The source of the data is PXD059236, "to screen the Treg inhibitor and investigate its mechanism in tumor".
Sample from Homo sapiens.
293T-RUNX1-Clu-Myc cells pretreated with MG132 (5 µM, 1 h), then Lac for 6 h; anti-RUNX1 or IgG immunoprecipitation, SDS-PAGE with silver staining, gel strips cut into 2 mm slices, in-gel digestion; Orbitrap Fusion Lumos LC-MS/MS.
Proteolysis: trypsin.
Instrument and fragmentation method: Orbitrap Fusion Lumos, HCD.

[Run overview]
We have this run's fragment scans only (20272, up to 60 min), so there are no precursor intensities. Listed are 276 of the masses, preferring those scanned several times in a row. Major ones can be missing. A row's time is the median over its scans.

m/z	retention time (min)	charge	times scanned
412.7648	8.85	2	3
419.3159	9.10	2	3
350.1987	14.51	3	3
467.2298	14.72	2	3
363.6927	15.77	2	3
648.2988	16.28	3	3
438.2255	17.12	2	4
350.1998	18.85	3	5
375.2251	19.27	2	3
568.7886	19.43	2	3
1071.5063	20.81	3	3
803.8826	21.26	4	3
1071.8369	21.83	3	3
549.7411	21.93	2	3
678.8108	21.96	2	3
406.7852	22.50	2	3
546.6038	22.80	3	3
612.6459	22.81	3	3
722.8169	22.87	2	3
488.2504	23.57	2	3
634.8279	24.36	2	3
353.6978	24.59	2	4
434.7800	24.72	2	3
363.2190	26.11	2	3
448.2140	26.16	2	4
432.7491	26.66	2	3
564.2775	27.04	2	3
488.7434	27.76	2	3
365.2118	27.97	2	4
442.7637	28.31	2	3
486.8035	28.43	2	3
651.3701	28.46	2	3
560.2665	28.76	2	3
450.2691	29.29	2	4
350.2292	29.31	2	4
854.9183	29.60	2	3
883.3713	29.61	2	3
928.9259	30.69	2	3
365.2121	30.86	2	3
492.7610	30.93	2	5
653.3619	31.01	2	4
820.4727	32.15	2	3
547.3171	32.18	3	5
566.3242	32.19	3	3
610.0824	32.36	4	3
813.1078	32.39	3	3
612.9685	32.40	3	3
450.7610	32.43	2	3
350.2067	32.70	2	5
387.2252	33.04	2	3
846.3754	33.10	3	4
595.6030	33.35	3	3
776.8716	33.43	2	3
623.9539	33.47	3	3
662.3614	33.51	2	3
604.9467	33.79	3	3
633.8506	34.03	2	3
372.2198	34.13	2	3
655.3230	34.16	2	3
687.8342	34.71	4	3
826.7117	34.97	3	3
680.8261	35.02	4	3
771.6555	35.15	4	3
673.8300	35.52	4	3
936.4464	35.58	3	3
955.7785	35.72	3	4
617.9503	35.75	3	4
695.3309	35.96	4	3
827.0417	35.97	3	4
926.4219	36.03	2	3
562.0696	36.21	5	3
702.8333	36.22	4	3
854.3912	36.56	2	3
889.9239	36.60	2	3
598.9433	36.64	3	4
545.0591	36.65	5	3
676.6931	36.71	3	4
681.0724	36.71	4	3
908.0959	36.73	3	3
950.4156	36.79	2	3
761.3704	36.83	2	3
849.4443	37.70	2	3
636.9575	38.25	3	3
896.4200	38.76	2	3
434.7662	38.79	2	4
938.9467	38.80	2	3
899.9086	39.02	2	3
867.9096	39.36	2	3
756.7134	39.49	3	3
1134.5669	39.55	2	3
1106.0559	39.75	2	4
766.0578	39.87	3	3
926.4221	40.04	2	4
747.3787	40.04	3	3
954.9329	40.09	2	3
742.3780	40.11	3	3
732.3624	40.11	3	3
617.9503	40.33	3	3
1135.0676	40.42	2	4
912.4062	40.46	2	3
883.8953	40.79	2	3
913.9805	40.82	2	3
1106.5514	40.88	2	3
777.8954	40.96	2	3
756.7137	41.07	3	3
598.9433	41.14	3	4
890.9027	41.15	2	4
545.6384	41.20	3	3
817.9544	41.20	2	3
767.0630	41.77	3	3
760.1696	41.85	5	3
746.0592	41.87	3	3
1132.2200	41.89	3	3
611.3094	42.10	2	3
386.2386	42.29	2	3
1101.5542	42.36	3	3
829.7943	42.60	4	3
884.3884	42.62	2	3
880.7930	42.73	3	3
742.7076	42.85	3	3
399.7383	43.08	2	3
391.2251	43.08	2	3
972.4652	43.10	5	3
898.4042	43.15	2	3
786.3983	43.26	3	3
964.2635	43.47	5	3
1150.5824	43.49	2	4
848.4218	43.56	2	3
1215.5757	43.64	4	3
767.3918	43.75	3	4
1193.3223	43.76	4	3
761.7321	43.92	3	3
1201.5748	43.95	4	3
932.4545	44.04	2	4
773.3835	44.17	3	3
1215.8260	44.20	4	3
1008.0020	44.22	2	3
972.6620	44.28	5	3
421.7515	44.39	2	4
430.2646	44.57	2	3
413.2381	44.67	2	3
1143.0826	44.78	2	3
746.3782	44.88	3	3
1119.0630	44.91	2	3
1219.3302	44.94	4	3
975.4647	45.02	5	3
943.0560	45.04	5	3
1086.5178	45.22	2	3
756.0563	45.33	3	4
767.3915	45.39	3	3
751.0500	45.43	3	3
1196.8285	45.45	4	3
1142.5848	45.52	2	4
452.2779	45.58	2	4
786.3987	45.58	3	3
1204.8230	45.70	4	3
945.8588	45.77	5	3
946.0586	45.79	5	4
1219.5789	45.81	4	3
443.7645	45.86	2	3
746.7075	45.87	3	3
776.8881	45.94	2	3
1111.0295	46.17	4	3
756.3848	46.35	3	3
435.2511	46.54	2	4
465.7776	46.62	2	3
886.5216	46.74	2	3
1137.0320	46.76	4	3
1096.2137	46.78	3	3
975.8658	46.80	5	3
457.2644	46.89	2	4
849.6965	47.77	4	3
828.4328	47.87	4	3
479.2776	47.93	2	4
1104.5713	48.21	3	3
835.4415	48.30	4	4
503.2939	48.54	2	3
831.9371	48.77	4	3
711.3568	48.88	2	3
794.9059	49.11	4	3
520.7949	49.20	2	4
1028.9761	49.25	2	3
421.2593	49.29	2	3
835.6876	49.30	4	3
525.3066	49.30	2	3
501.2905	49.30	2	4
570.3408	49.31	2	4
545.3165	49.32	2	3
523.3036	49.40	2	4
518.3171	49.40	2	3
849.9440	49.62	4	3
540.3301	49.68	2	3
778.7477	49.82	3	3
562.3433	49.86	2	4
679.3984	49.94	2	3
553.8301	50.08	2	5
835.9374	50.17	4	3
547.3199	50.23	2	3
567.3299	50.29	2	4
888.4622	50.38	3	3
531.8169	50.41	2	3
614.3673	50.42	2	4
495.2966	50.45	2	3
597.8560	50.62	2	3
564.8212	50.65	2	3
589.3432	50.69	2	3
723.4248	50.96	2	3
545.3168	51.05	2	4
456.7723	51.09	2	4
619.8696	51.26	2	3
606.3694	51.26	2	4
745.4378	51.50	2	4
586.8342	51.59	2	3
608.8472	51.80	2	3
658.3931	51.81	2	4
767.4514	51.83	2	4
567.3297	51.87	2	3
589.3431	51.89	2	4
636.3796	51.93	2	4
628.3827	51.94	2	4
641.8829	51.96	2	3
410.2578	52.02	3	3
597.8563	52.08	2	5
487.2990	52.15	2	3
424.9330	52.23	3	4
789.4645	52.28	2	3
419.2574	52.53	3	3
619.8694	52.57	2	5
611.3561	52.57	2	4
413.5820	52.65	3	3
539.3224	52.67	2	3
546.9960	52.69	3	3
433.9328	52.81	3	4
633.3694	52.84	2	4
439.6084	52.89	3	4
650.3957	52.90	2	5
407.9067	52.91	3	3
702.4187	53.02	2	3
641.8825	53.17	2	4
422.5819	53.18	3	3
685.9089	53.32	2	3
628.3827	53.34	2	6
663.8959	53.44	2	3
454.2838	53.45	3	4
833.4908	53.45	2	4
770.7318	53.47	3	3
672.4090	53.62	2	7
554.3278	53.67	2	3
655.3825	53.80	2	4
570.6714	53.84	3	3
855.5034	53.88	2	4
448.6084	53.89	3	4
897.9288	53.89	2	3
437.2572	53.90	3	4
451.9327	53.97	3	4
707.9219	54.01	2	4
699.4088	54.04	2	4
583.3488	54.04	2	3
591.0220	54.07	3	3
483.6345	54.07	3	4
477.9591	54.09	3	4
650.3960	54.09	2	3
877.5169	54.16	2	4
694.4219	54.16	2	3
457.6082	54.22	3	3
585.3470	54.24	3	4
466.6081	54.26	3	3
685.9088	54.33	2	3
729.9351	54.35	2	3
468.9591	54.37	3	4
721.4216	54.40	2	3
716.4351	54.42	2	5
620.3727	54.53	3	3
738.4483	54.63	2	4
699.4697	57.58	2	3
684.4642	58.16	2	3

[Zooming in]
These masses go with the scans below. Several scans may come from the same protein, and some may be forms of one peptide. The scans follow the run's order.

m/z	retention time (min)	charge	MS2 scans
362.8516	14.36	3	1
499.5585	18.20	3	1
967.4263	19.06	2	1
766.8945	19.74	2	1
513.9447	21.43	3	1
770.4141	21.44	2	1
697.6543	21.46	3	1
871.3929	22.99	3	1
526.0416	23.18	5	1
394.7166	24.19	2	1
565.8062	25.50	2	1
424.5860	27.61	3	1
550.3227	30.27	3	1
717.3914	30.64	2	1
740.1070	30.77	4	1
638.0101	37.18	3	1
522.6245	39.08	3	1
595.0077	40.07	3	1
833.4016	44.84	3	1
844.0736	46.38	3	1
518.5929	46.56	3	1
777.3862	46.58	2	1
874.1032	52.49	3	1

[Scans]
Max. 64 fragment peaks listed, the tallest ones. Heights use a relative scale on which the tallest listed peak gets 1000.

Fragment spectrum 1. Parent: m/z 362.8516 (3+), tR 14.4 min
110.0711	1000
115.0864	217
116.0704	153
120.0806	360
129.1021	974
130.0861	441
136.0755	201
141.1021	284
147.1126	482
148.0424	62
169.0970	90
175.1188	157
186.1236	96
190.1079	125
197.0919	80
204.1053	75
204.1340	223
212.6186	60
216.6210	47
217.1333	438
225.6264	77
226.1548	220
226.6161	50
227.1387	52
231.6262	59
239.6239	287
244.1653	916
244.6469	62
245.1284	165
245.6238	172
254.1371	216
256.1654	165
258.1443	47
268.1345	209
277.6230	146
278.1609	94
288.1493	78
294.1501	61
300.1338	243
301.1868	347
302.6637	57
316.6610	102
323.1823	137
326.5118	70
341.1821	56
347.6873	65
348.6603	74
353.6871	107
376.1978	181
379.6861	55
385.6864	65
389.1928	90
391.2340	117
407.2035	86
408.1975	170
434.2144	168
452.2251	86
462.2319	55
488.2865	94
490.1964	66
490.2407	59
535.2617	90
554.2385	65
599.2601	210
Annotation:
147.1126  y(1)
244.1653  y(2)
391.2340  y(3)
488.2865  y(4)
244.6469  y(4) 2+
323.1823  b(2)
452.2251  b(3)
226.6161  b(3) 2+
599.2601  b(4)
300.1338  b(4) 2+
348.6603  b(5) 2+
129.1021  y(1)-H2O
130.0861  y(1)-NH3
226.1548  y(2)-H2O
227.1387  y(2)-NH3
434.2144  b(3)-H2O
535.2617  b(4)-CH4SO
110.0711  immonium H
120.0806  immonium F
Ranked matches:
1. HK[Carbamidomethyl]EM[Oxidation]PFPK	55%
2. H[Carbamidomethyl]KEM[Oxidation]PFPK	15%

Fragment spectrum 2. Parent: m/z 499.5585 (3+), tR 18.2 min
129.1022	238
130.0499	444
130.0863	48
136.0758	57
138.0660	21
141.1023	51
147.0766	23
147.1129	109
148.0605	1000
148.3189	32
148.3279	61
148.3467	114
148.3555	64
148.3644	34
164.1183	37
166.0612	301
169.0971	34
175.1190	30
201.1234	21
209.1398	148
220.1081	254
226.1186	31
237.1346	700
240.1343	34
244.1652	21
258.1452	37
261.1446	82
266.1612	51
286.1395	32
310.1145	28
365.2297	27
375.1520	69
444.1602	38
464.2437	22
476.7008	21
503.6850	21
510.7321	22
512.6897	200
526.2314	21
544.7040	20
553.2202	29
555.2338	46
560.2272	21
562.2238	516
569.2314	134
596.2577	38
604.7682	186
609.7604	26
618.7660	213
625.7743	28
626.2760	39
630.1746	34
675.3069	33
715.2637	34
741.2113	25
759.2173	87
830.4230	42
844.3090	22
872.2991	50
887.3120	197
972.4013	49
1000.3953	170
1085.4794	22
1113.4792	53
Annotation:
148.0605  y(1)
261.1446  y(2)
237.1346  b(2)
365.2297  b(3)
562.2238  b(9) 2+
618.7660  b(10) 2+
675.3069  b(11) 2+
130.0499  y(1)-H2O
553.2202  b(9)-H2O 2+
609.7604  b(10)-H2O 2+
209.1398  a(2)
240.1343  int. KE-H2O
258.1452  int. KE
266.1612  int. HK
286.1395  int. GDL
310.1145  int. HGD
555.2338  int. HKEC[Carbamidomethyl]
Ranked matches:
1. VHKEC[Carbamidomethyl]C[Carbamidomethyl]HGDLLE	75%

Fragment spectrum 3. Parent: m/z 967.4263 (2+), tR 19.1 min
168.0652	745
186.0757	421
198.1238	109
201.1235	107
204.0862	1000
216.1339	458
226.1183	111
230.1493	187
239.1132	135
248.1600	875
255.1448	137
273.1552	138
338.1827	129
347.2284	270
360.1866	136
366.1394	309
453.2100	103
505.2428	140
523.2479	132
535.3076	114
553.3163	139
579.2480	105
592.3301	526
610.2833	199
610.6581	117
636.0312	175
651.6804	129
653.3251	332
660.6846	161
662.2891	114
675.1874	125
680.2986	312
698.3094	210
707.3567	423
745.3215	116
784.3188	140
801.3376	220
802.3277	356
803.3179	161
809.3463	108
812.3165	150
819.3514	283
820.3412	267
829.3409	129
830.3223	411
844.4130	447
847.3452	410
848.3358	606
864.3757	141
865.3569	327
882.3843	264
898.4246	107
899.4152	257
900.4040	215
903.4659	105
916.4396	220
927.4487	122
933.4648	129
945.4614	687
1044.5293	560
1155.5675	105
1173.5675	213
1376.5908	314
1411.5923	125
Annotation: no ion series assigned
Ranked matches: unidentified

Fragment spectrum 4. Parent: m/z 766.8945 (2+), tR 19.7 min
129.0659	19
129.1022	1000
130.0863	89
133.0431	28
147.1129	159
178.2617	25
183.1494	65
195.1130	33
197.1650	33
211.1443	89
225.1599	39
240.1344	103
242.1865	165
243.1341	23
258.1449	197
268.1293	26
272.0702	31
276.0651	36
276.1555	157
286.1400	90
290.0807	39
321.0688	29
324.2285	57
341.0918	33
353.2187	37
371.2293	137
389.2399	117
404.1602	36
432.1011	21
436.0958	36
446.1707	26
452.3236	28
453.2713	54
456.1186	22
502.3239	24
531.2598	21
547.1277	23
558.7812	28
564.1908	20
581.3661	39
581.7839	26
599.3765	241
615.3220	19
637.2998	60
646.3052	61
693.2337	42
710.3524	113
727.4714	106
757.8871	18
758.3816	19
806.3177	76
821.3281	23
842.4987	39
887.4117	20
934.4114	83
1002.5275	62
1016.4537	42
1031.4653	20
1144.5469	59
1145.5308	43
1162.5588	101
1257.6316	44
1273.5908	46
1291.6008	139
Annotation:
147.1129  y(1)
276.1555  y(2)
389.2399  y(3)
502.3239  y(4)
599.3765  y(5)
727.4714  y(6)
842.4987  y(7)
1002.5275  y(8)
1162.5588  y(9)
581.7839  y(9) 2+
1291.6008  y(10)
646.3052  y(10) 2+
710.3524  y(11) 2+
242.1865  b(2)
371.2293  b(3)
531.2598  b(4)
806.3177  b(6)
934.4114  b(7)
1031.4653  b(8)
1144.5469  b(9)
1257.6316  b(10)
129.1022  y(1)-H2O
130.0863  y(1)-NH3
258.1449  y(2)-H2O
581.3661  y(5)-H2O
1145.5308  y(9)-NH3
1273.5908  y(10)-H2O
637.2998  y(10)-H2O 2+
225.1599  b(2)-NH3
353.2187  b(3)-H2O
757.8871  precursor-H2O 2+
758.3816  precursor-NH3 2+
183.1494  int. PL-CO
211.1443  int. PL
243.1341  int. LE
272.0702  int. EC[Carbamidomethyl]-H2O
276.0651  int. C[Carbamidomethyl]D
290.0807  int. EC[Carbamidomethyl]
321.0688  int. C[Carbamidomethyl]C[Carbamidomethyl]
324.2285  int. PLL
404.1602  int. C[Carbamidomethyl]DK
436.0958  int. C[Carbamidomethyl]C[Carbamidomethyl]D
452.3236  int. KPLL
453.2713  int. PLLE
564.1908  int. C[Carbamidomethyl]C[Carbamidomethyl]DK
133.0431  immonium C(cam)
Ranked matches:
1. LKEC[Carbamidomethyl]C[Carbamidomethyl]DKPLLEK	99%

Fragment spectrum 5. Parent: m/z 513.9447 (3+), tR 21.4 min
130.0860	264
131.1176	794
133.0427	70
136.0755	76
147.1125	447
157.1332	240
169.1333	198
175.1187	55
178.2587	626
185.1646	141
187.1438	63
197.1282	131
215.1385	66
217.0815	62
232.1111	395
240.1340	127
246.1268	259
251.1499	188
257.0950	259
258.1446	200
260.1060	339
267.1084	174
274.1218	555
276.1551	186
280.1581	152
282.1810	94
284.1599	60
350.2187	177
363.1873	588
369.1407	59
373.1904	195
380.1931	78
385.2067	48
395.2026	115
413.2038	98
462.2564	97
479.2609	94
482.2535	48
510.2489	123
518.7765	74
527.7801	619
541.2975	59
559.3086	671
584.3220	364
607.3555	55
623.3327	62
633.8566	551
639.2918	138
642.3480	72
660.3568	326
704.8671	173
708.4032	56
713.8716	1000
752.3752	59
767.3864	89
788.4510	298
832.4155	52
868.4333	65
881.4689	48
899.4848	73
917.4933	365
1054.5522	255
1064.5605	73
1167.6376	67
Annotation:
147.1125  y(1)
276.1551  y(2)
363.1873  y(3)
462.2564  y(4)
559.3086  y(5)
280.1581  y(5) 2+
660.3568  y(6)
788.4510  y(7)
917.4933  y(8)
1054.5522  y(9)
527.7801  y(9) 2+
1167.6376  y(10)
584.3220  y(10) 2+
633.8566  y(11) 2+
713.8716  y(12) 2+
274.1218  b(2)
373.1904  b(3)
623.3327  b(5)
752.3752  b(6)
130.0860  y(1)-NH3
258.1446  y(2)-H2O
541.2975  y(5)-H2O
642.3480  y(6)-H2O
899.4848  y(8)-H2O
518.7765  y(9)-H2O 2+
704.8671  y(12)-H2O 2+
482.2535  b(8)-H2O 2+
246.1268  a(2)
169.1333  int. PV-CO
197.1282  int. PV
217.0815  int. SE
232.1111  int. C[Carbamidomethyl]V-CO
251.1499  int. LH
260.1060  int. C[Carbamidomethyl]V
267.1084  int. HE
284.1599  int. PVS
350.2187  int. VLH
380.1931  int. LHE
385.2067  int. TPVS
395.2026  int. HEK
413.2038  int. PVSE
479.2609  int. VLHE
510.2489  int. C[Carbamidomethyl]VLH
133.0427  immonium C(cam)
Ranked matches:
1. LC[Carbamidomethyl]VLHEKTPVSEK	99%

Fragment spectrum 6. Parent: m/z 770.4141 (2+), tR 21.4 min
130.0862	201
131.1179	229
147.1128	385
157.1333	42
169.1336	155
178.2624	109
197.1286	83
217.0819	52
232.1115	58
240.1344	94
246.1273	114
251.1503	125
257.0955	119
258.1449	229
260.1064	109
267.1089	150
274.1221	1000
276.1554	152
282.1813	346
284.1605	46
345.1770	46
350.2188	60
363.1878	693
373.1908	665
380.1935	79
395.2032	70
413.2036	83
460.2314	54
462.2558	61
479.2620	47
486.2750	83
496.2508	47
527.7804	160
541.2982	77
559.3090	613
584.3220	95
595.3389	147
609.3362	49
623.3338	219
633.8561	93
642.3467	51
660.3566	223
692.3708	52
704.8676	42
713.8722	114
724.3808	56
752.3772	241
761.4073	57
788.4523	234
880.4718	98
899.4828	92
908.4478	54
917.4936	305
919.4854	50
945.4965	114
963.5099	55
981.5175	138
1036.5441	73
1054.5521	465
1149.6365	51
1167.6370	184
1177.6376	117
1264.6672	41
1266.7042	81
Same neutral mass as scan 5, in a different charge state and at about the same time. Recurring here: that scan's y(7), y(8), y(9), y(9) 2+, y(10), y(10) 2+, y(11) 2+ and y(12) 2+.
Annotation:
147.1128  y(1)
276.1554  y(2)
363.1878  y(3)
462.2558  y(4)
559.3090  y(5)
660.3566  y(6)
788.4523  y(7)
917.4936  y(8)
1054.5521  y(9)
527.7804  y(9) 2+
1167.6370  y(10)
584.3220  y(10) 2+
1266.7042  y(11)
633.8561  y(11) 2+
713.8722  y(12) 2+
274.1221  b(2)
373.1908  b(3)
486.2750  b(4)
623.3338  b(5)
752.3772  b(6)
880.4718  b(7)
981.5175  b(8)
1177.6376  b(10)
1264.6672  b(11)
130.0862  y(1)-NH3
258.1449  y(2)-H2O
345.1770  y(3)-H2O
541.2982  y(5)-H2O
642.3467  y(6)-H2O
899.4828  y(8)-H2O
1036.5441  y(9)-H2O
1149.6365  y(10)-H2O
704.8676  y(12)-H2O 2+
963.5099  b(8)-H2O
246.1273  a(2)
595.3389  a(5)
724.3808  a(6)
761.4073  precursor-H2O 2+
169.1336  int. PV-CO
197.1286  int. PV
217.0819  int. SE
232.1115  int. C[Carbamidomethyl]V-CO
251.1503  int. LH
260.1064  int. C[Carbamidomethyl]V
267.1089  int. HE
284.1605  int. PVS
350.2188  int. VLH
380.1935  int. LHE
395.2032  int. HEK
413.2036  int. PVSE
479.2620  int. VLHE
496.2508  int. HEKT
Ranked matches:
1. LC[Carbamidomethyl]VLHEKTPVSEK	99%

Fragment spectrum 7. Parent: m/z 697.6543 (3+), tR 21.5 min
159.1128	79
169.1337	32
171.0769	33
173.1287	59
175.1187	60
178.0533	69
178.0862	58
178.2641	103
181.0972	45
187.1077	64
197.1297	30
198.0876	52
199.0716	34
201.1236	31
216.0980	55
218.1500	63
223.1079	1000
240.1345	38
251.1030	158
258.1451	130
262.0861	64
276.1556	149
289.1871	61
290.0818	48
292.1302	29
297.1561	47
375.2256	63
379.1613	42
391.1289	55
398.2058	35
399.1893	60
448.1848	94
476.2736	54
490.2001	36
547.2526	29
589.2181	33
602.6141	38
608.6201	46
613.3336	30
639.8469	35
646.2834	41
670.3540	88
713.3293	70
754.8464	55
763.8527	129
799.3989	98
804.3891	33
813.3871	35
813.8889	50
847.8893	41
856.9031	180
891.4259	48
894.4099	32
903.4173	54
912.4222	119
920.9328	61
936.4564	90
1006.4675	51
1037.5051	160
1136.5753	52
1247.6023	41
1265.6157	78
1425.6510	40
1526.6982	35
Annotation:
276.1556  y(2)
375.2256  y(3)
476.2736  y(4)
613.3336  y(5)
670.3540  y(6)
799.3989  y(7)
936.4564  y(8)
1037.5051  y(9)
1136.5753  y(10)
1265.6157  y(11)
1425.6510  y(12)
713.3293  y(12) 2+
1526.6982  y(13)
763.8527  y(13) 2+
813.3871  y(14) 2+
856.9031  y(15) 2+
920.9328  y(16) 2+
251.1030  b(2)
379.1613  b(3)
258.1451  y(2)-H2O
1247.6023  y(11)-H2O
754.8464  y(13)-H2O 2+
804.3891  y(14)-H2O 2+
912.4222  y(16)-NH3 2+
448.1848  b(4)-H2O
547.2526  b(5)-H2O
223.1079  a(2)
159.1128  int. SV-CO
173.1287  int. VT-CO
187.1077  int. SV
198.0876  int. QS-H2O
201.1236  int. VT
216.0980  int. QS
262.0861  int. TC[Carbamidomethyl]
290.0818  int. C[Carbamidomethyl]Q[Deamidated]
292.1302  int. YQ
391.1289  int. TC[Carbamidomethyl]Q[Deamidated]
490.2001  int. VTC[Carbamidomethyl]Q[Deamidated]
813.8889  y(14) 2+ iso1
Ranked matches:
1. SYQSVTC[Carbamidomethyl]Q[Deamidated]VTHEGHTVEK	99%

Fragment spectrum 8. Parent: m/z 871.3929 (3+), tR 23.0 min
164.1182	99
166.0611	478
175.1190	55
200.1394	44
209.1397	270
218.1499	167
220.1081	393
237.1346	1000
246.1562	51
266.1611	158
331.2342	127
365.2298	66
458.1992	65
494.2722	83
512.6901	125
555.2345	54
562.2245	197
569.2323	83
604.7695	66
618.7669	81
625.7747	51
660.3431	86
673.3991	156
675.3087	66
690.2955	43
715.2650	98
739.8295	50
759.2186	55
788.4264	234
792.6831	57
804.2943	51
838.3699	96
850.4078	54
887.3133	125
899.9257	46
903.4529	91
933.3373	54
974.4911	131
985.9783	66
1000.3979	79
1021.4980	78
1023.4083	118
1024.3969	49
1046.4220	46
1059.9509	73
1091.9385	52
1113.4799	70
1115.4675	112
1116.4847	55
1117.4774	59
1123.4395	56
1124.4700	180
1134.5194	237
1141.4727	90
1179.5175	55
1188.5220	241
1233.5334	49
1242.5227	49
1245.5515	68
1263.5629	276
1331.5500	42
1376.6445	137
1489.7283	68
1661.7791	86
Annotation:
218.1499  y(2)
331.2342  y(3)
673.3991  y(6)
788.4264  y(7)
903.4529  y(8)
974.4911  y(9)
1134.5194  y(10)
1263.5629  y(11)
1376.6445  y(12)
1489.7283  y(13)
1661.7791  y(15)
899.9257  y(16) 2+
1059.9509  y(18) 2+
1124.4700  y(19) 2+
1188.5220  y(20) 2+
792.6831  y(20) 3+
838.3699  y(21) 3+
237.1346  b(2)
365.2298  b(3)
494.2722  b(4)
1123.4395  b(9)
562.2245  b(9) 2+
618.7669  b(10) 2+
675.3087  b(11) 2+
739.8295  b(12) 2+
1141.4727  b(19) 2+
1233.5334  b(21) 2+
200.1394  y(2)-H2O
1245.5515  y(11)-H2O
1115.4675  y(19)-H2O 2+
1179.5175  y(20)-H2O 2+
209.1397  a(2)
266.1611  int. HK
458.1992  int. ADDR
555.2345  int. HKEC[Carbamidomethyl]
Ranked matches:
1. VHKEC[Carbamidomethyl]C[Carbamidomethyl]HGDLLEC[Carbamidomethyl]ADDRADLAK	99%

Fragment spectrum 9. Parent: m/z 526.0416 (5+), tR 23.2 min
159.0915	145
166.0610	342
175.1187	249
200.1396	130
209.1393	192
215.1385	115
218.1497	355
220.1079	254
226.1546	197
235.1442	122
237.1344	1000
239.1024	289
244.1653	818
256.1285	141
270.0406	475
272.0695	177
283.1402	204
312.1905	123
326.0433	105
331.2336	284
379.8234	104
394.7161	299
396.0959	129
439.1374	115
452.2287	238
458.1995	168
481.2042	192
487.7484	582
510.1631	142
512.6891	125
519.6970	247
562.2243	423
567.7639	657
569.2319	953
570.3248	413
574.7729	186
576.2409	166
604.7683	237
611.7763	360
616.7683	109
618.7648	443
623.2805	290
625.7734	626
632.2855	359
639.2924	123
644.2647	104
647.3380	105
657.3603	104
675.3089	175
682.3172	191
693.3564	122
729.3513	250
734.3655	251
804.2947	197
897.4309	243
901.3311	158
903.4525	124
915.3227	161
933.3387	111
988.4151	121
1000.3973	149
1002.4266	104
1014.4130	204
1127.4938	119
Annotation:
218.1497  y(2)
331.2336  y(3)
394.7161  y(7) 2+
903.4525  y(8)
452.2287  y(8) 2+
487.7484  y(9) 2+
567.7639  y(10) 2+
632.2855  y(11) 2+
237.1344  b(2)
569.2319  b(9) 2+
379.8234  b(9) 3+
625.7734  b(10) 2+
682.3172  b(11) 2+
200.1396  y(2)-H2O
623.2805  y(11)-H2O 2+
616.7683  b(10)-H2O 2+
209.1393  a(2)
458.1995  int. ADDR
Ranked matches:
1. VHKEC[Carbamidomethyl]C[Carbamidomethyl]HGD[Methyl]LLEC[Carbamidomethyl]ADDRADLAK	15%
2. VHK[Methyl]EC[Carbamidomethyl]C[Carbamidomethyl]HGDLLEC[Carbamidomethyl]ADDRADLAK	10%
3. VHKE[Methyl]C[Carbamidomethyl]C[Carbamidomethyl]HGDLLEC[Carbamidomethyl]ADDRADLAK	10%
4. VHKEC[Carbamidomethyl]C[Carbamidomethyl]HGDLLE[Methyl]C[Carbamidomethyl]ADDRADLAK	5%

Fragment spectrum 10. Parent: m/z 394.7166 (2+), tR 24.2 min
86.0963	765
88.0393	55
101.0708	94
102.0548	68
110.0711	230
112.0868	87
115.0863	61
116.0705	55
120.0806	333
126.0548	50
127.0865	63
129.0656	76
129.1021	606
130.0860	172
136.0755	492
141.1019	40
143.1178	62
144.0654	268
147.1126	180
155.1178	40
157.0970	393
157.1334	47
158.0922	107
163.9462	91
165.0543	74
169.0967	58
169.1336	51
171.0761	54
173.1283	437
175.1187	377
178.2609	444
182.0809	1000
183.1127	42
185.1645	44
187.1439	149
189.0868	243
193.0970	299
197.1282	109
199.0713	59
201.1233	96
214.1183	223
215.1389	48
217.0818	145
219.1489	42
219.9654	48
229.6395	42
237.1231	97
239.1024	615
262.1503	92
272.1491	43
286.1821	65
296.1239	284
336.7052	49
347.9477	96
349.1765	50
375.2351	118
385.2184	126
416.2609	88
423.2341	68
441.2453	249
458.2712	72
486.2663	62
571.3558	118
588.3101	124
Annotation: no ion series assigned
Ranked matches: unidentified

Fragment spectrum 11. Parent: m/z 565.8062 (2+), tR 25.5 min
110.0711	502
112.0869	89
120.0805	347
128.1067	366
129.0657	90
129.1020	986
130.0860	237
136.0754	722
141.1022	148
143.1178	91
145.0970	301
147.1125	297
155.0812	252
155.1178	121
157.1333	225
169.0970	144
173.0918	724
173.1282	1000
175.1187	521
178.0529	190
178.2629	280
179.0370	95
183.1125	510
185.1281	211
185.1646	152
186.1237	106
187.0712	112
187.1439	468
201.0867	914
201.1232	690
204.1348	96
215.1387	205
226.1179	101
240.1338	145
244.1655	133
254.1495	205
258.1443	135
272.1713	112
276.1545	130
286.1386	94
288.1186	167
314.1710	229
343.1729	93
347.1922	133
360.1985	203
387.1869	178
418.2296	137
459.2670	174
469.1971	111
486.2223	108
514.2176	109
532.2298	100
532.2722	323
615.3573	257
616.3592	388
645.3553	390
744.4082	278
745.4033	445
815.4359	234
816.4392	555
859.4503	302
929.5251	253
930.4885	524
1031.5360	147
Annotation:
147.1125  y(1)
276.1545  y(2)
347.1922  y(3)
418.2296  y(4)
532.2722  y(5)
645.3553  y(6)
859.4503  y(8)
930.4885  y(9)
1031.5360  y(10)
201.1232  b(2)
387.1869  b(4)
129.1020  y(1)-H2O
130.0860  y(1)-NH3
258.1443  y(2)-H2O
183.1125  b(2)-H2O
254.1495  b(3)-H2O
173.1282  a(2)
244.1655  a(3)
286.1386  int. ADV
288.1186  int. TAD
Ranked matches:
1. VTADVINAAEK	99%

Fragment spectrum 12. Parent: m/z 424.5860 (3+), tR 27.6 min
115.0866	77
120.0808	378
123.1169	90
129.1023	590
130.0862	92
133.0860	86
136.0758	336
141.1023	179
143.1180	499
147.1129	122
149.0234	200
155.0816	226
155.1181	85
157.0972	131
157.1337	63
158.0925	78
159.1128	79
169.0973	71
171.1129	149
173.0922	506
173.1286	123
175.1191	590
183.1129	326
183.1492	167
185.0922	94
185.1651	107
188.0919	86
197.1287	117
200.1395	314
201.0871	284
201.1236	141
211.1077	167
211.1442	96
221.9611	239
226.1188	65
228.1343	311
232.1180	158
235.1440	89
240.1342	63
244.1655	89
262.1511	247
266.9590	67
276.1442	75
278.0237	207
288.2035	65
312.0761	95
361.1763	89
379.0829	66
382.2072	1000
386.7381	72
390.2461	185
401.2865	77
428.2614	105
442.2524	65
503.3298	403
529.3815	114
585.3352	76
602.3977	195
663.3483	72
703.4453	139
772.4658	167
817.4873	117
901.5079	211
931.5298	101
Annotation:
175.1191  y(1)
390.2461  y(3)
503.3298  y(4)
602.3977  y(5)
703.4453  y(6)
817.4873  y(7)
931.5298  y(8)
228.1343  b(2)
158.0925  y(1)-NH3
211.1077  b(2)-NH3
200.1395  a(2)
Ranked matches:
1. LNLNNTVLSKR	99%

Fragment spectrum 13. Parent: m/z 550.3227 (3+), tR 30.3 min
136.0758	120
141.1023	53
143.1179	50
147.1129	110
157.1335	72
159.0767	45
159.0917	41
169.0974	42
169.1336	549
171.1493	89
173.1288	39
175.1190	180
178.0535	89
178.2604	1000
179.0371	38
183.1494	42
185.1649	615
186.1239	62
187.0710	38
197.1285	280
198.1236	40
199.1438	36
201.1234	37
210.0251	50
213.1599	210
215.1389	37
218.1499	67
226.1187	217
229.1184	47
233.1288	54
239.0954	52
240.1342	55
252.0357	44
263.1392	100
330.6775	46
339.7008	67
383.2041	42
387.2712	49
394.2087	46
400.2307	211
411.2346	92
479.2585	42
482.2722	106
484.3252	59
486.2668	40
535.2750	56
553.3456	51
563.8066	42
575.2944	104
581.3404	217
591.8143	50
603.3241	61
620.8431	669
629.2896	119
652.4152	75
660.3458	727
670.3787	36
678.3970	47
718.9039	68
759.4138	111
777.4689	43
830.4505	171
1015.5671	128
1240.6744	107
Annotation:
175.1190  y(1)
400.2307  y(3)
660.3458  y(5)
330.6775  y(5) 2+
759.4138  y(6)
830.4505  y(7)
1015.5671  y(8)
1240.6744  y(10)
620.8431  y(10) 2+
670.3787  y(11) 2+
718.9039  y(12) 2+
213.1599  b(2)
383.2041  y(3)-NH3
563.8066  y(9)-NH3 2+
185.1649  a(2)
169.1336  int. PV-CO
197.1285  int. PV
198.1236  int. PQ-CO
226.1187  int. PQ
411.2346  int. PQK[Carbamidomethyl]
482.2722  int. PQK[Carbamidomethyl]A
581.3404  int. PQK[Carbamidomethyl]AV
678.3970  int. PVPQK[Carbamidomethyl]A
136.0758  immonium Y
Ranked matches:
1. VLPVPQK[Carbamidomethyl]AVPYPQR	90%

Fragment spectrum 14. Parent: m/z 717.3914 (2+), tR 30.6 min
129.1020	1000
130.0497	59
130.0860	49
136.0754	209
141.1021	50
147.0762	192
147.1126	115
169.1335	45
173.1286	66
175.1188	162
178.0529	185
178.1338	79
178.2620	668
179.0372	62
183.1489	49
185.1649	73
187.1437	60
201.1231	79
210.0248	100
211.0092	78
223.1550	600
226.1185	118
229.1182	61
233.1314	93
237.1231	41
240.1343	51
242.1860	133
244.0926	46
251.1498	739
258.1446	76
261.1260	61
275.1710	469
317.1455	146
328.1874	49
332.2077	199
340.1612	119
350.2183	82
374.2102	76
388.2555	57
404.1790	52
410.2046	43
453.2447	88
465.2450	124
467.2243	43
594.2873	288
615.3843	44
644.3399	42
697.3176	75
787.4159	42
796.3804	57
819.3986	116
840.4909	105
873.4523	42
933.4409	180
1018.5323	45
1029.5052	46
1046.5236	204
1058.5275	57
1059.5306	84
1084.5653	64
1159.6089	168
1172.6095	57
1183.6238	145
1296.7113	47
Annotation:
147.0762  y(1)
275.1710  y(2)
388.2555  y(3)
615.3843  y(5)
840.4909  y(7)
1084.5653  y(9)
1183.6238  y(10)
1296.7113  y(11)
251.1498  b(2)
350.2183  b(3)
465.2450  b(4)
594.2873  b(5)
819.3986  b(7)
410.2046  b(7) 2+
933.4409  b(8)
467.2243  b(8) 2+
1046.5236  b(9)
1159.6089  b(10)
130.0497  y(1)-NH3
258.1446  y(2)-NH3
332.2077  b(3)-H2O
1029.5052  b(9)-NH3
223.1550  a(2)
1018.5323  a(9)
226.1185  int. PQ
242.1860  int. IK
328.1874  int. LVD
340.1612  int. PQN
453.2447  int. PQNL
Ranked matches:
1. HLVDEPQNLIKQ	99%

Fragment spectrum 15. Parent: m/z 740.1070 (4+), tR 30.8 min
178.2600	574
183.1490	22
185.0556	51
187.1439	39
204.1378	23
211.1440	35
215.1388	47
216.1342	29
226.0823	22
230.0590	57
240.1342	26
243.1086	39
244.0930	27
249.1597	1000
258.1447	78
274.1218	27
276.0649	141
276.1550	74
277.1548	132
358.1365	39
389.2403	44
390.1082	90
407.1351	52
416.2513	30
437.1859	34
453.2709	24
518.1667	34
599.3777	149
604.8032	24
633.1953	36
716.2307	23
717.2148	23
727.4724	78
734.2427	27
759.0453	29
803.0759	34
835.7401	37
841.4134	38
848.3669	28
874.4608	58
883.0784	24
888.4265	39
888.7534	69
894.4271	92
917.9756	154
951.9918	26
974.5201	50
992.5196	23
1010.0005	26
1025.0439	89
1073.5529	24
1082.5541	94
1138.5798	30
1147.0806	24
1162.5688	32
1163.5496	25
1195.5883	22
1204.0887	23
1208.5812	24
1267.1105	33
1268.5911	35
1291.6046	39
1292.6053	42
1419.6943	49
Relative to scan 4, the neutral mass is about 1424.62 Da heavier. Shared peaks include scan 4's y(2), y(3), y(5), y(6), y(9) and y(10).
Annotation:
276.1550  y(2)
389.2403  y(3)
599.3777  y(5)
727.4724  y(6)
1162.5688  y(9)
1291.6046  y(10)
1419.6943  y(11)
874.4608  y(14) 2+
917.9756  y(15) 2+
974.5201  y(16) 2+
1025.0439  y(17) 2+
1082.5541  y(18) 2+
894.4271  y(22) 3+
277.1548  b(2)
437.1859  b(3)
258.1447  y(2)-H2O
1073.5529  y(18)-H2O 2+
249.1597  a(2)
183.1490  int. PL-CO
187.1439  int. TI-CO
211.1440  int. PL
215.1388  int. TI
216.1342  int. SK
243.1086  int. NQ
244.0930  int. QD
274.1218  int. IC[Carbamidomethyl]
276.0649  int. C[Carbamidomethyl]D
358.1365  int. DNQ
390.1082  int. C[Carbamidomethyl]DN
416.2513  int. ISSK
453.2709  int. PLLE
518.1667  int. C[Carbamidomethyl]DNQ
1292.6053  y(10) iso1
Ranked matches:
1. YIC[Carbamidomethyl]DNQDTISSKLKEC[Carbamidomethyl]C[Carbamidomethyl]DKPLLEK	99%

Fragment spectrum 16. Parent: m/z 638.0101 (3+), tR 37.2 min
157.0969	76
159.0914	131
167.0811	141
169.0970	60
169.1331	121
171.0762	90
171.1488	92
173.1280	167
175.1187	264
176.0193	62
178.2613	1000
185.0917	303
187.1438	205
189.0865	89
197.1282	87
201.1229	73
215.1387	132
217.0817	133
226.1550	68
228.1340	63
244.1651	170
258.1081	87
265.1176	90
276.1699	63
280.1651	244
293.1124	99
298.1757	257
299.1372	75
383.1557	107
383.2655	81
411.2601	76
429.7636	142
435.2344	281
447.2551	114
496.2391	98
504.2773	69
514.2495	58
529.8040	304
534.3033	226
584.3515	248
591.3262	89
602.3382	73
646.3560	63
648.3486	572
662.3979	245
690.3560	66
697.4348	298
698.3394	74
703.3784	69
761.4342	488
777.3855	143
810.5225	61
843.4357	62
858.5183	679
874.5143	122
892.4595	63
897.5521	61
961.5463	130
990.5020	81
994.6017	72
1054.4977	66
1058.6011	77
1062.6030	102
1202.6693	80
Annotation:
175.1187  y(1)
435.2344  y(3)
534.3033  y(4)
662.3979  y(5)
858.5183  y(7)
429.7636  y(7) 2+
1062.6030  y(9)
892.4595  y(16) 2+
276.1699  b(2)
646.3560  b(6)
703.3784  b(7)
1054.4977  b(10)
1202.6693  y(11)-CH4SO
843.4357  b(9)-CH4SO
990.5020  b(10)-CH4SO
258.1081  int. GEA
Ranked matches:
1. KFGEAIGM[Oxidation]GFPVKVPYR	99%

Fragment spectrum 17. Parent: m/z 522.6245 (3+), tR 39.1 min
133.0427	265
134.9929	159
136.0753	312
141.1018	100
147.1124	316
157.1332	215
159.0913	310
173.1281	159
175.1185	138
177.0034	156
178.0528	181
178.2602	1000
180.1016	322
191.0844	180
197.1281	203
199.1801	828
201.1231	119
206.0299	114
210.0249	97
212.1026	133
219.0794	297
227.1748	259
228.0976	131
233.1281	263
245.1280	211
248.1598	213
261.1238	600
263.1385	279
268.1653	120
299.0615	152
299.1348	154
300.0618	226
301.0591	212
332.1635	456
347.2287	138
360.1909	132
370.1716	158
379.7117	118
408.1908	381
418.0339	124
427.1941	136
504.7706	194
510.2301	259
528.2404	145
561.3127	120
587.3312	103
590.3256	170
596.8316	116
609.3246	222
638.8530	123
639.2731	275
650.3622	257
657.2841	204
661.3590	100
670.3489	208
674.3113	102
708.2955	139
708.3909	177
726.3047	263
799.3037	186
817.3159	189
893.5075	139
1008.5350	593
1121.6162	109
Annotation:
147.1124  y(1)
248.1598  y(2)
347.2287  y(3)
609.3246  y(5)
708.3909  y(6)
893.5075  y(8)
1008.5350  y(9)
504.7706  y(9) 2+
1121.6162  y(10)
561.3127  y(10) 2+
596.8316  y(11) 2+
670.3489  y(12) 2+
227.1748  b(2)
199.1801  a(2)
332.1635  int. LM[Oxidation]A
Ranked matches:
1. ILM[Oxidation]AIN[Deamidated]GKVFDVTK	99%

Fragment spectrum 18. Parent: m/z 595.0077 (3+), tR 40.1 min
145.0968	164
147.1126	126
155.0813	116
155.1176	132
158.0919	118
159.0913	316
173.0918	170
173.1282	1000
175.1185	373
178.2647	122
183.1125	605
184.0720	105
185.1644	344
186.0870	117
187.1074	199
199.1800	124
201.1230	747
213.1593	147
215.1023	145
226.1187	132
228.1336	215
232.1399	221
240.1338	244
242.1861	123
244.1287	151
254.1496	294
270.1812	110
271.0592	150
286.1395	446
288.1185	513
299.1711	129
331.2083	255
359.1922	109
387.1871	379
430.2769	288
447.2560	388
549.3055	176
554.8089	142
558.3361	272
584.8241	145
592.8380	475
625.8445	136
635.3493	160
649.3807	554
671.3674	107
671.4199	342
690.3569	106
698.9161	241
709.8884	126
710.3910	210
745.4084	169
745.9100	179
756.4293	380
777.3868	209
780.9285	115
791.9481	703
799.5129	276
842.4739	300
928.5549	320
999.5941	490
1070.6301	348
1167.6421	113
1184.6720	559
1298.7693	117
Compared with scan 11, this peptide measures about 652.40 Da heavier. The peaks in common include that scan's b(2) and b(4). Shifted by that mass: that scan's y(1) to 799.5129 (y(7) here), y(2) to 928.5549 (y(8) here), y(3) to 999.5941 (y(9) here), y(4) to 1070.6301 (y(10) here), y(5) to 1184.6720 (y(11) here).
Annotation:
175.1185  y(1)
232.1399  y(2)
331.2083  y(3)
430.2769  y(4)
558.3361  y(5)
671.4199  y(6)
799.5129  y(7)
928.5549  y(8)
999.5941  y(9)
1070.6301  y(10)
1184.6720  y(11)
592.8380  y(11) 2+
649.3807  y(12) 2+
698.9161  y(13) 2+
756.4293  y(14) 2+
791.9481  y(15) 2+
842.4739  y(16) 2+
201.1230  b(2)
387.1871  b(4)
158.0919  y(1)-NH3
1167.6421  y(11)-NH3
183.1125  b(2)-H2O
254.1496  b(3)-H2O
173.1282  a(2)
359.1922  a(4)
145.0968  int. TA-CO
155.0813  int. TA-H2O
173.0918  int. TA
185.1644  int. VI-CO
186.0870  int. NA
187.1074  int. DV-CO
213.1593  int. VI
215.1023  int. DV
228.1336  int. IN
242.1861  int. KL
286.1395  int. ADV
288.1185  int. TAD
299.1711  int. INA
Ranked matches:
1. VTADVINAAEKLQVVGR	99%

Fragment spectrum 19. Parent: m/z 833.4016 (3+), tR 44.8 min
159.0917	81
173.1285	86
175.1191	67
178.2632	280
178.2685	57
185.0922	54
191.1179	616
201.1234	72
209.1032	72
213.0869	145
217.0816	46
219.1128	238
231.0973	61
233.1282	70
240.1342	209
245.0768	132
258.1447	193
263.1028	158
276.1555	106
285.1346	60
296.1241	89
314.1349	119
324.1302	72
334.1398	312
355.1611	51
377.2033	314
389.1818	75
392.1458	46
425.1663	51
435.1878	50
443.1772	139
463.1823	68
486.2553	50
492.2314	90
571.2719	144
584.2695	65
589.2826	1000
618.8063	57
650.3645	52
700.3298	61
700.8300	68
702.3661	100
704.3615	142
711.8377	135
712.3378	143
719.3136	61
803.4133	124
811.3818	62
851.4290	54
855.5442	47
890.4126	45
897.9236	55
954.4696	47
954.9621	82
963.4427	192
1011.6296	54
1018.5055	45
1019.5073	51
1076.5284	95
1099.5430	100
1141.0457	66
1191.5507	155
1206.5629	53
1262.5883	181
Annotation:
276.1555  y(2)
377.2033  y(3)
492.2314  y(4)
589.2826  y(5)
702.3661  y(6)
803.4133  y(7)
963.4427  y(8)
1076.5284  y(9)
1191.5507  y(10)
1262.5883  y(11)
700.3298  y(12) 2+
897.9236  y(15) 2+
954.4696  y(16) 2+
1018.5055  y(17) 2+
219.1128  b(2)
334.1398  b(3)
463.1823  b(4)
704.3615  b(6)
851.4290  b(7)
1099.5430  b(9)
618.8063  b(10) 2+
711.8377  b(12) 2+
258.1447  y(2)-H2O
571.2719  y(5)-H2O
890.4126  b(15)-NH3 2+
191.1179  a(2)
435.1878  a(4)
185.0922  int. PD-CO
209.1032  int. HA
213.0869  int. PD
217.0816  int. DT
231.0973  int. TE
245.0768  int. DE
263.1028  int. FD
285.1346  int. FH
296.1241  int. PDT-H2O
314.1349  int. PDT
324.1302  int. HAD
392.1458  int. FDE
443.1772  int. PDTE
486.2553  int. DEKL
700.8300  y(12) 2+ iso1
712.3378  b(12) 2+ iso1
Ranked matches:
1. AFDEKLFTFHADIC[Carbamidomethyl]TLPDTEK	99%

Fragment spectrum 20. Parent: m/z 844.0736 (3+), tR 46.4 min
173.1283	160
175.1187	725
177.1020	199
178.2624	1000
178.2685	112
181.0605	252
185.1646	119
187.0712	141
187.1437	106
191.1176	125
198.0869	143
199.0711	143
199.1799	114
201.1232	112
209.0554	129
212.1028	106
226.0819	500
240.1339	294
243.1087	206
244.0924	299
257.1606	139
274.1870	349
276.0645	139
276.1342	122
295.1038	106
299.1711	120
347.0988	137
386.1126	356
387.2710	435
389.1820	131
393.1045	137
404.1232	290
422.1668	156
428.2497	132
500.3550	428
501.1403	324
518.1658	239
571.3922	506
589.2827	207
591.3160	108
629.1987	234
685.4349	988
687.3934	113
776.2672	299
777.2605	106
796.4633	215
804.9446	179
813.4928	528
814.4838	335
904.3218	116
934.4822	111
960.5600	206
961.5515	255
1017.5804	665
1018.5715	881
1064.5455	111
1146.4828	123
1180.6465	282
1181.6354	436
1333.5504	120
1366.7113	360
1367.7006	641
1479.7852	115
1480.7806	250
Annotation:
175.1187  y(1)
274.1870  y(2)
387.2710  y(3)
500.3550  y(4)
571.3922  y(5)
685.4349  y(6)
814.4838  y(7)
961.5515  y(8)
1018.5715  y(9)
1181.6354  y(10)
591.3160  y(10) 2+
1367.7006  y(12)
1480.7806  y(13)
804.9446  y(14) 2+
1064.5455  y(18) 2+
243.1087  b(2)
518.1658  b(4)
257.1606  y(2)-NH3
934.4822  y(16)-NH3 2+
226.0819  b(2)-NH3
386.1126  b(3)-NH3
501.1403  b(4)-NH3
629.1987  b(5)-NH3
776.2672  b(6)-NH3
904.3218  b(7)-H2O
1146.4828  b(9)-NH3
187.0712  int. GE
244.0924  int. DQ
276.0645  int. C[Carbamidomethyl]D
276.1342  int. QF
299.1711  int. NAL
404.1232  int. C[Carbamidomethyl]DQ
428.2497  int. EKLG
Ranked matches:
1. QNC[Carbamidomethyl]DQFEKLGEYGFQ[Deamidated]NALIVR	25%
2. QNC[Carbamidomethyl]DQ[Deamidated]FEKLGEYGFQNALIVR	10%
3. Q[Deamidated]NC[Carbamidomethyl]DQFEKLGEYGFQNALIVR	5%

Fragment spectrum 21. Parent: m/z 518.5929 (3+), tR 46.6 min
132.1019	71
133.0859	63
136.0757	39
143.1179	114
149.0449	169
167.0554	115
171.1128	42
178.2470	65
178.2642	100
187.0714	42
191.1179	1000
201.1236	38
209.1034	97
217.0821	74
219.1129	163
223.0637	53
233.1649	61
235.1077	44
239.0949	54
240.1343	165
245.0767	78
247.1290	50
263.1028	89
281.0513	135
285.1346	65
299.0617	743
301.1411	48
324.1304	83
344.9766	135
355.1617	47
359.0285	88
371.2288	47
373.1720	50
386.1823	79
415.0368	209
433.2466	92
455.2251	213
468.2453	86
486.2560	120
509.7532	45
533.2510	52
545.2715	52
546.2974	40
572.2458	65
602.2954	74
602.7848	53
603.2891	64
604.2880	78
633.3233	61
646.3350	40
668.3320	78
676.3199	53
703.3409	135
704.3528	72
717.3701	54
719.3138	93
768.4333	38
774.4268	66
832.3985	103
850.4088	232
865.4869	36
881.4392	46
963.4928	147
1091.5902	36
Relative to scan 19, the neutral mass is about 944.43 Da lighter. The peaks in common include scan 19's b(2). Moved by the same mass, divided by the ion's charge: that scan's y(9) to 132.1019 (y(1) here), y(10) to 247.1290 (y(2) here), y(17) 2+ to 546.2974 (y(9) 2+ here).
Annotation:
132.1019  y(1)
247.1290  y(2)
455.2251  y(4)
602.2954  y(5)
703.3409  y(6)
850.4088  y(7)
963.4928  y(8)
1091.5902  y(9)
546.2974  y(9) 2+
668.3320  y(11) 2+
219.1129  b(2)
832.3985  y(7)-H2O
191.1179  a(2)
324.1304  int. HAD
355.1617  int. DEK-H2O
371.2288  int. EKL
373.1720  int. DEK
386.1823  int. TFH
486.2560  int. DEKL
533.2510  int. FTFH
Ranked matches:
1. AFDEKLFTFHADI	99%

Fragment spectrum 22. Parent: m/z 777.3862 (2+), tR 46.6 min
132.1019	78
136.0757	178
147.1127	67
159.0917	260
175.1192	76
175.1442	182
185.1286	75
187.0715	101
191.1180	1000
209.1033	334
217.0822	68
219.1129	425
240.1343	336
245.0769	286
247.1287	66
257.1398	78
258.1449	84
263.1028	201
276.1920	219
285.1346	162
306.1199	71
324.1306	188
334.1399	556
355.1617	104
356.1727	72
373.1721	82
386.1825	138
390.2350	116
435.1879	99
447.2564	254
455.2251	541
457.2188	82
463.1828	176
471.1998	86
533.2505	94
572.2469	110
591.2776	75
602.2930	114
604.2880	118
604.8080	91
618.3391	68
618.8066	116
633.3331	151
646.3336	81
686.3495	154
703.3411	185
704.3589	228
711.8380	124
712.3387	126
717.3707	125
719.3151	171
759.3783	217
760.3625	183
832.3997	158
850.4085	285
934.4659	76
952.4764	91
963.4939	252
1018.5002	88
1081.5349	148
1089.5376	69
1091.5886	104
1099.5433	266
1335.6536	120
Same neutral mass as scan 21, at another charge and at about the same time. Recurring here: scan 21's y(1), y(2), y(4), y(5), y(6), y(7), y(8) and y(9).
Annotation:
132.1019  y(1)
247.1287  y(2)
455.2251  y(4)
602.2930  y(5)
703.3411  y(6)
850.4085  y(7)
963.4939  y(8)
1091.5886  y(9)
1335.6536  y(11)
219.1129  b(2)
334.1399  b(3)
463.1828  b(4)
591.2776  b(5)
704.3589  b(6)
952.4764  b(8)
1099.5433  b(9)
618.8066  b(10) 2+
711.8380  b(12) 2+
832.3997  y(7)-H2O
686.3495  b(6)-H2O
934.4659  b(8)-H2O
1081.5349  b(9)-H2O
191.1180  a(2)
435.1879  a(4)
187.0715  int. AD
209.1033  int. HA
217.0822  int. DE-CO
240.1343  int. EK-H2O
245.0769  int. DE
257.1398  int. FH-CO
258.1449  int. EK
263.1028  int. FD
285.1346  int. FH
324.1306  int. HAD
355.1617  int. DEK-H2O
356.1727  int. FHA
373.1721  int. DEK
386.1825  int. TFH
457.2188  int. TFHA
471.1998  int. FHAD
533.2505  int. FTFH
712.3387  b(12) 2+ iso1
Ranked matches:
1. AFDEKLFTFHADI	99%

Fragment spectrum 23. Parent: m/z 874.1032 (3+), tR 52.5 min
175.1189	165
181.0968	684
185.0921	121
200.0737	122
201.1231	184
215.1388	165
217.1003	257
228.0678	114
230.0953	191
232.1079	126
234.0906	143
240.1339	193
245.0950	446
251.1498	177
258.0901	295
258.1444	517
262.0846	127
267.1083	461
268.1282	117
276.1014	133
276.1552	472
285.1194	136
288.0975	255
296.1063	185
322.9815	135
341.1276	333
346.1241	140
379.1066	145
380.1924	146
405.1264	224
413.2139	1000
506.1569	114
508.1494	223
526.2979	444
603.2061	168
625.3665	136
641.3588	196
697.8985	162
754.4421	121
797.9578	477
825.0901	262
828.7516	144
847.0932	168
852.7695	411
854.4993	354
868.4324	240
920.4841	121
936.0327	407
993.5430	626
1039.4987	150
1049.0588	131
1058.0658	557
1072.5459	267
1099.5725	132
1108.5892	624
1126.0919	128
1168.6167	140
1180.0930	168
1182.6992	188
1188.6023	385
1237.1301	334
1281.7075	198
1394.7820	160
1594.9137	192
Annotation:
276.1552  y(2)
413.2139  y(3)
526.2979  y(4)
625.3665  y(5)
1168.6167  y(9)
1281.7075  y(10)
641.3588  y(10) 2+
1394.7820  y(11)
697.8985  y(11) 2+
754.4421  y(12) 2+
1594.9137  y(13)
797.9578  y(13) 2+
854.4993  y(14) 2+
936.0327  y(15) 2+
993.5430  y(16) 2+
1058.0658  y(17) 2+
1108.5892  y(18) 2+
1188.6023  y(19) 2+
1237.1301  y(20) 2+
825.0901  y(20) 3+
245.0950  b(2)
405.1264  b(3)
258.1444  y(2)-H2O
1049.0588  y(17)-H2O 2+
1180.0930  y(19)-NH3 2+
181.0968  b(2)-CH4SO
341.1276  b(3)-CH4SO
1039.4987  b(17)-NH3 2+
217.1003  a(2)
852.7695  precursor-CH4SO 3+
868.4324  precursor-NH3 3+
201.1231  int. LS
230.0953  int. PC[Carbamidomethyl]-CO
234.0906  int. C[Carbamidomethyl]T-CO
251.1498  int. LH
258.0901  int. PC[Carbamidomethyl]
262.0846  int. C[Carbamidomethyl]T
267.1083  int. HE
346.1241  int. TED
380.1924  int. LHE
506.1569  int. C[Carbamidomethyl]TED
603.2061  int. PC[Carbamidomethyl]TED
Ranked matches:
1. M[Oxidation]PC[Carbamidomethyl]TEDYLSLILNRLC[Carbamidomethyl]VLHEK	99%

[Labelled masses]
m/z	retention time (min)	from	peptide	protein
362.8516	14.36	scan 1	HK[Carbamidomethyl]EM[Oxidation]PFPK (uncertain)	CSN2 of Bos taurus, a contaminant, if the peptide is right
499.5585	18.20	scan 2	VHKEC[Carbamidomethyl]C[Carbamidomethyl]HGDLLE (uncertain)	ALB of Bos taurus, a contaminant, if the peptide is right
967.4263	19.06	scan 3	unassigned	-
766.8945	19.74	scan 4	LKEC[Carbamidomethyl]C[Carbamidomethyl]DKPLLEK	ALB of Bos taurus, a contaminant
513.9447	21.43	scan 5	LC[Carbamidomethyl]VLHEKTPVSEK	ALB of Bos taurus, a contaminant
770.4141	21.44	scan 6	LC[Carbamidomethyl]VLHEKTPVSEK	ALB of Bos taurus, a contaminant
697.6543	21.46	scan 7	SYQSVTC[Carbamidomethyl]Q[Deamidated]VTHEGHTVEK	-
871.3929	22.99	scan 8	VHKEC[Carbamidomethyl]C[Carbamidomethyl]HGDLLEC[Carbamidomethyl]ADDRADLAK	ALB of Bos taurus, a contaminant
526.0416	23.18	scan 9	VHKEC[Carbamidomethyl]C[Carbamidomethyl]HGD[Methyl]LLEC[Carbamidomethyl]ADDRADLAK (only a guess)	ALB of Bos taurus, a contaminant, if the peptide is right
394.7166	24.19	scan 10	unassigned	-
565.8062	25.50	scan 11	VTADVINAAEK	PHGDH
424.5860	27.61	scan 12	LNLNNTVLSKR	EPRS1
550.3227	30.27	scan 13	VLPVPQK[Carbamidomethyl]AVPYPQR	CSN2 of Bos taurus, a contaminant
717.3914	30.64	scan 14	HLVDEPQNLIKQ	ALB of Bos taurus, a contaminant
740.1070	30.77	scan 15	YIC[Carbamidomethyl]DNQDTISSKLKEC[Carbamidomethyl]C[Carbamidomethyl]DKPLLEK	ALB of Bos taurus, a contaminant
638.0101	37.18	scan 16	KFGEAIGM[Oxidation]GFPVKVPYR	GTF2I
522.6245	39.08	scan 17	ILM[Oxidation]AIN[Deamidated]GKVFDVTK	PGRMC1
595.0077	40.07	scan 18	VTADVINAAEKLQVVGR	PHGDH
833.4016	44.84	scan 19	AFDEKLFTFHADIC[Carbamidomethyl]TLPDTEK	ALB of Bos taurus, a contaminant
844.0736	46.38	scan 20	QNC[Carbamidomethyl]DQFEKLGEYGFQ[Deamidated]NALIVR (only a guess)	ALB of Bos taurus, a contaminant, if the peptide is right
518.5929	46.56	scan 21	AFDEKLFTFHADI	ALB of Bos taurus, a contaminant
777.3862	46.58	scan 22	AFDEKLFTFHADI	ALB of Bos taurus, a contaminant
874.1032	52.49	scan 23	M[Oxidation]PC[Carbamidomethyl]TEDYLSLILNRLC[Carbamidomethyl]VLHEK	ALB of Bos taurus, a contaminant

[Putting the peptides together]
- Scans 4, 5, 6, 8, 14, 15, 19, 21, 22 and 23: 8 peptides of Albumin (ALB, P02769, Bos taurus), a common contaminant. These scans cover residues 264-309, 402-413, 469-495 and 524-544 of its 607 residues. Scans 2, 9 and 20 may belong here too.
- Scans 11 and 18: 2 peptides of D-3-phosphoglycerate dehydrogenase (PHGDH, O43175). These scans cover residues 59-75 of its 533 residues.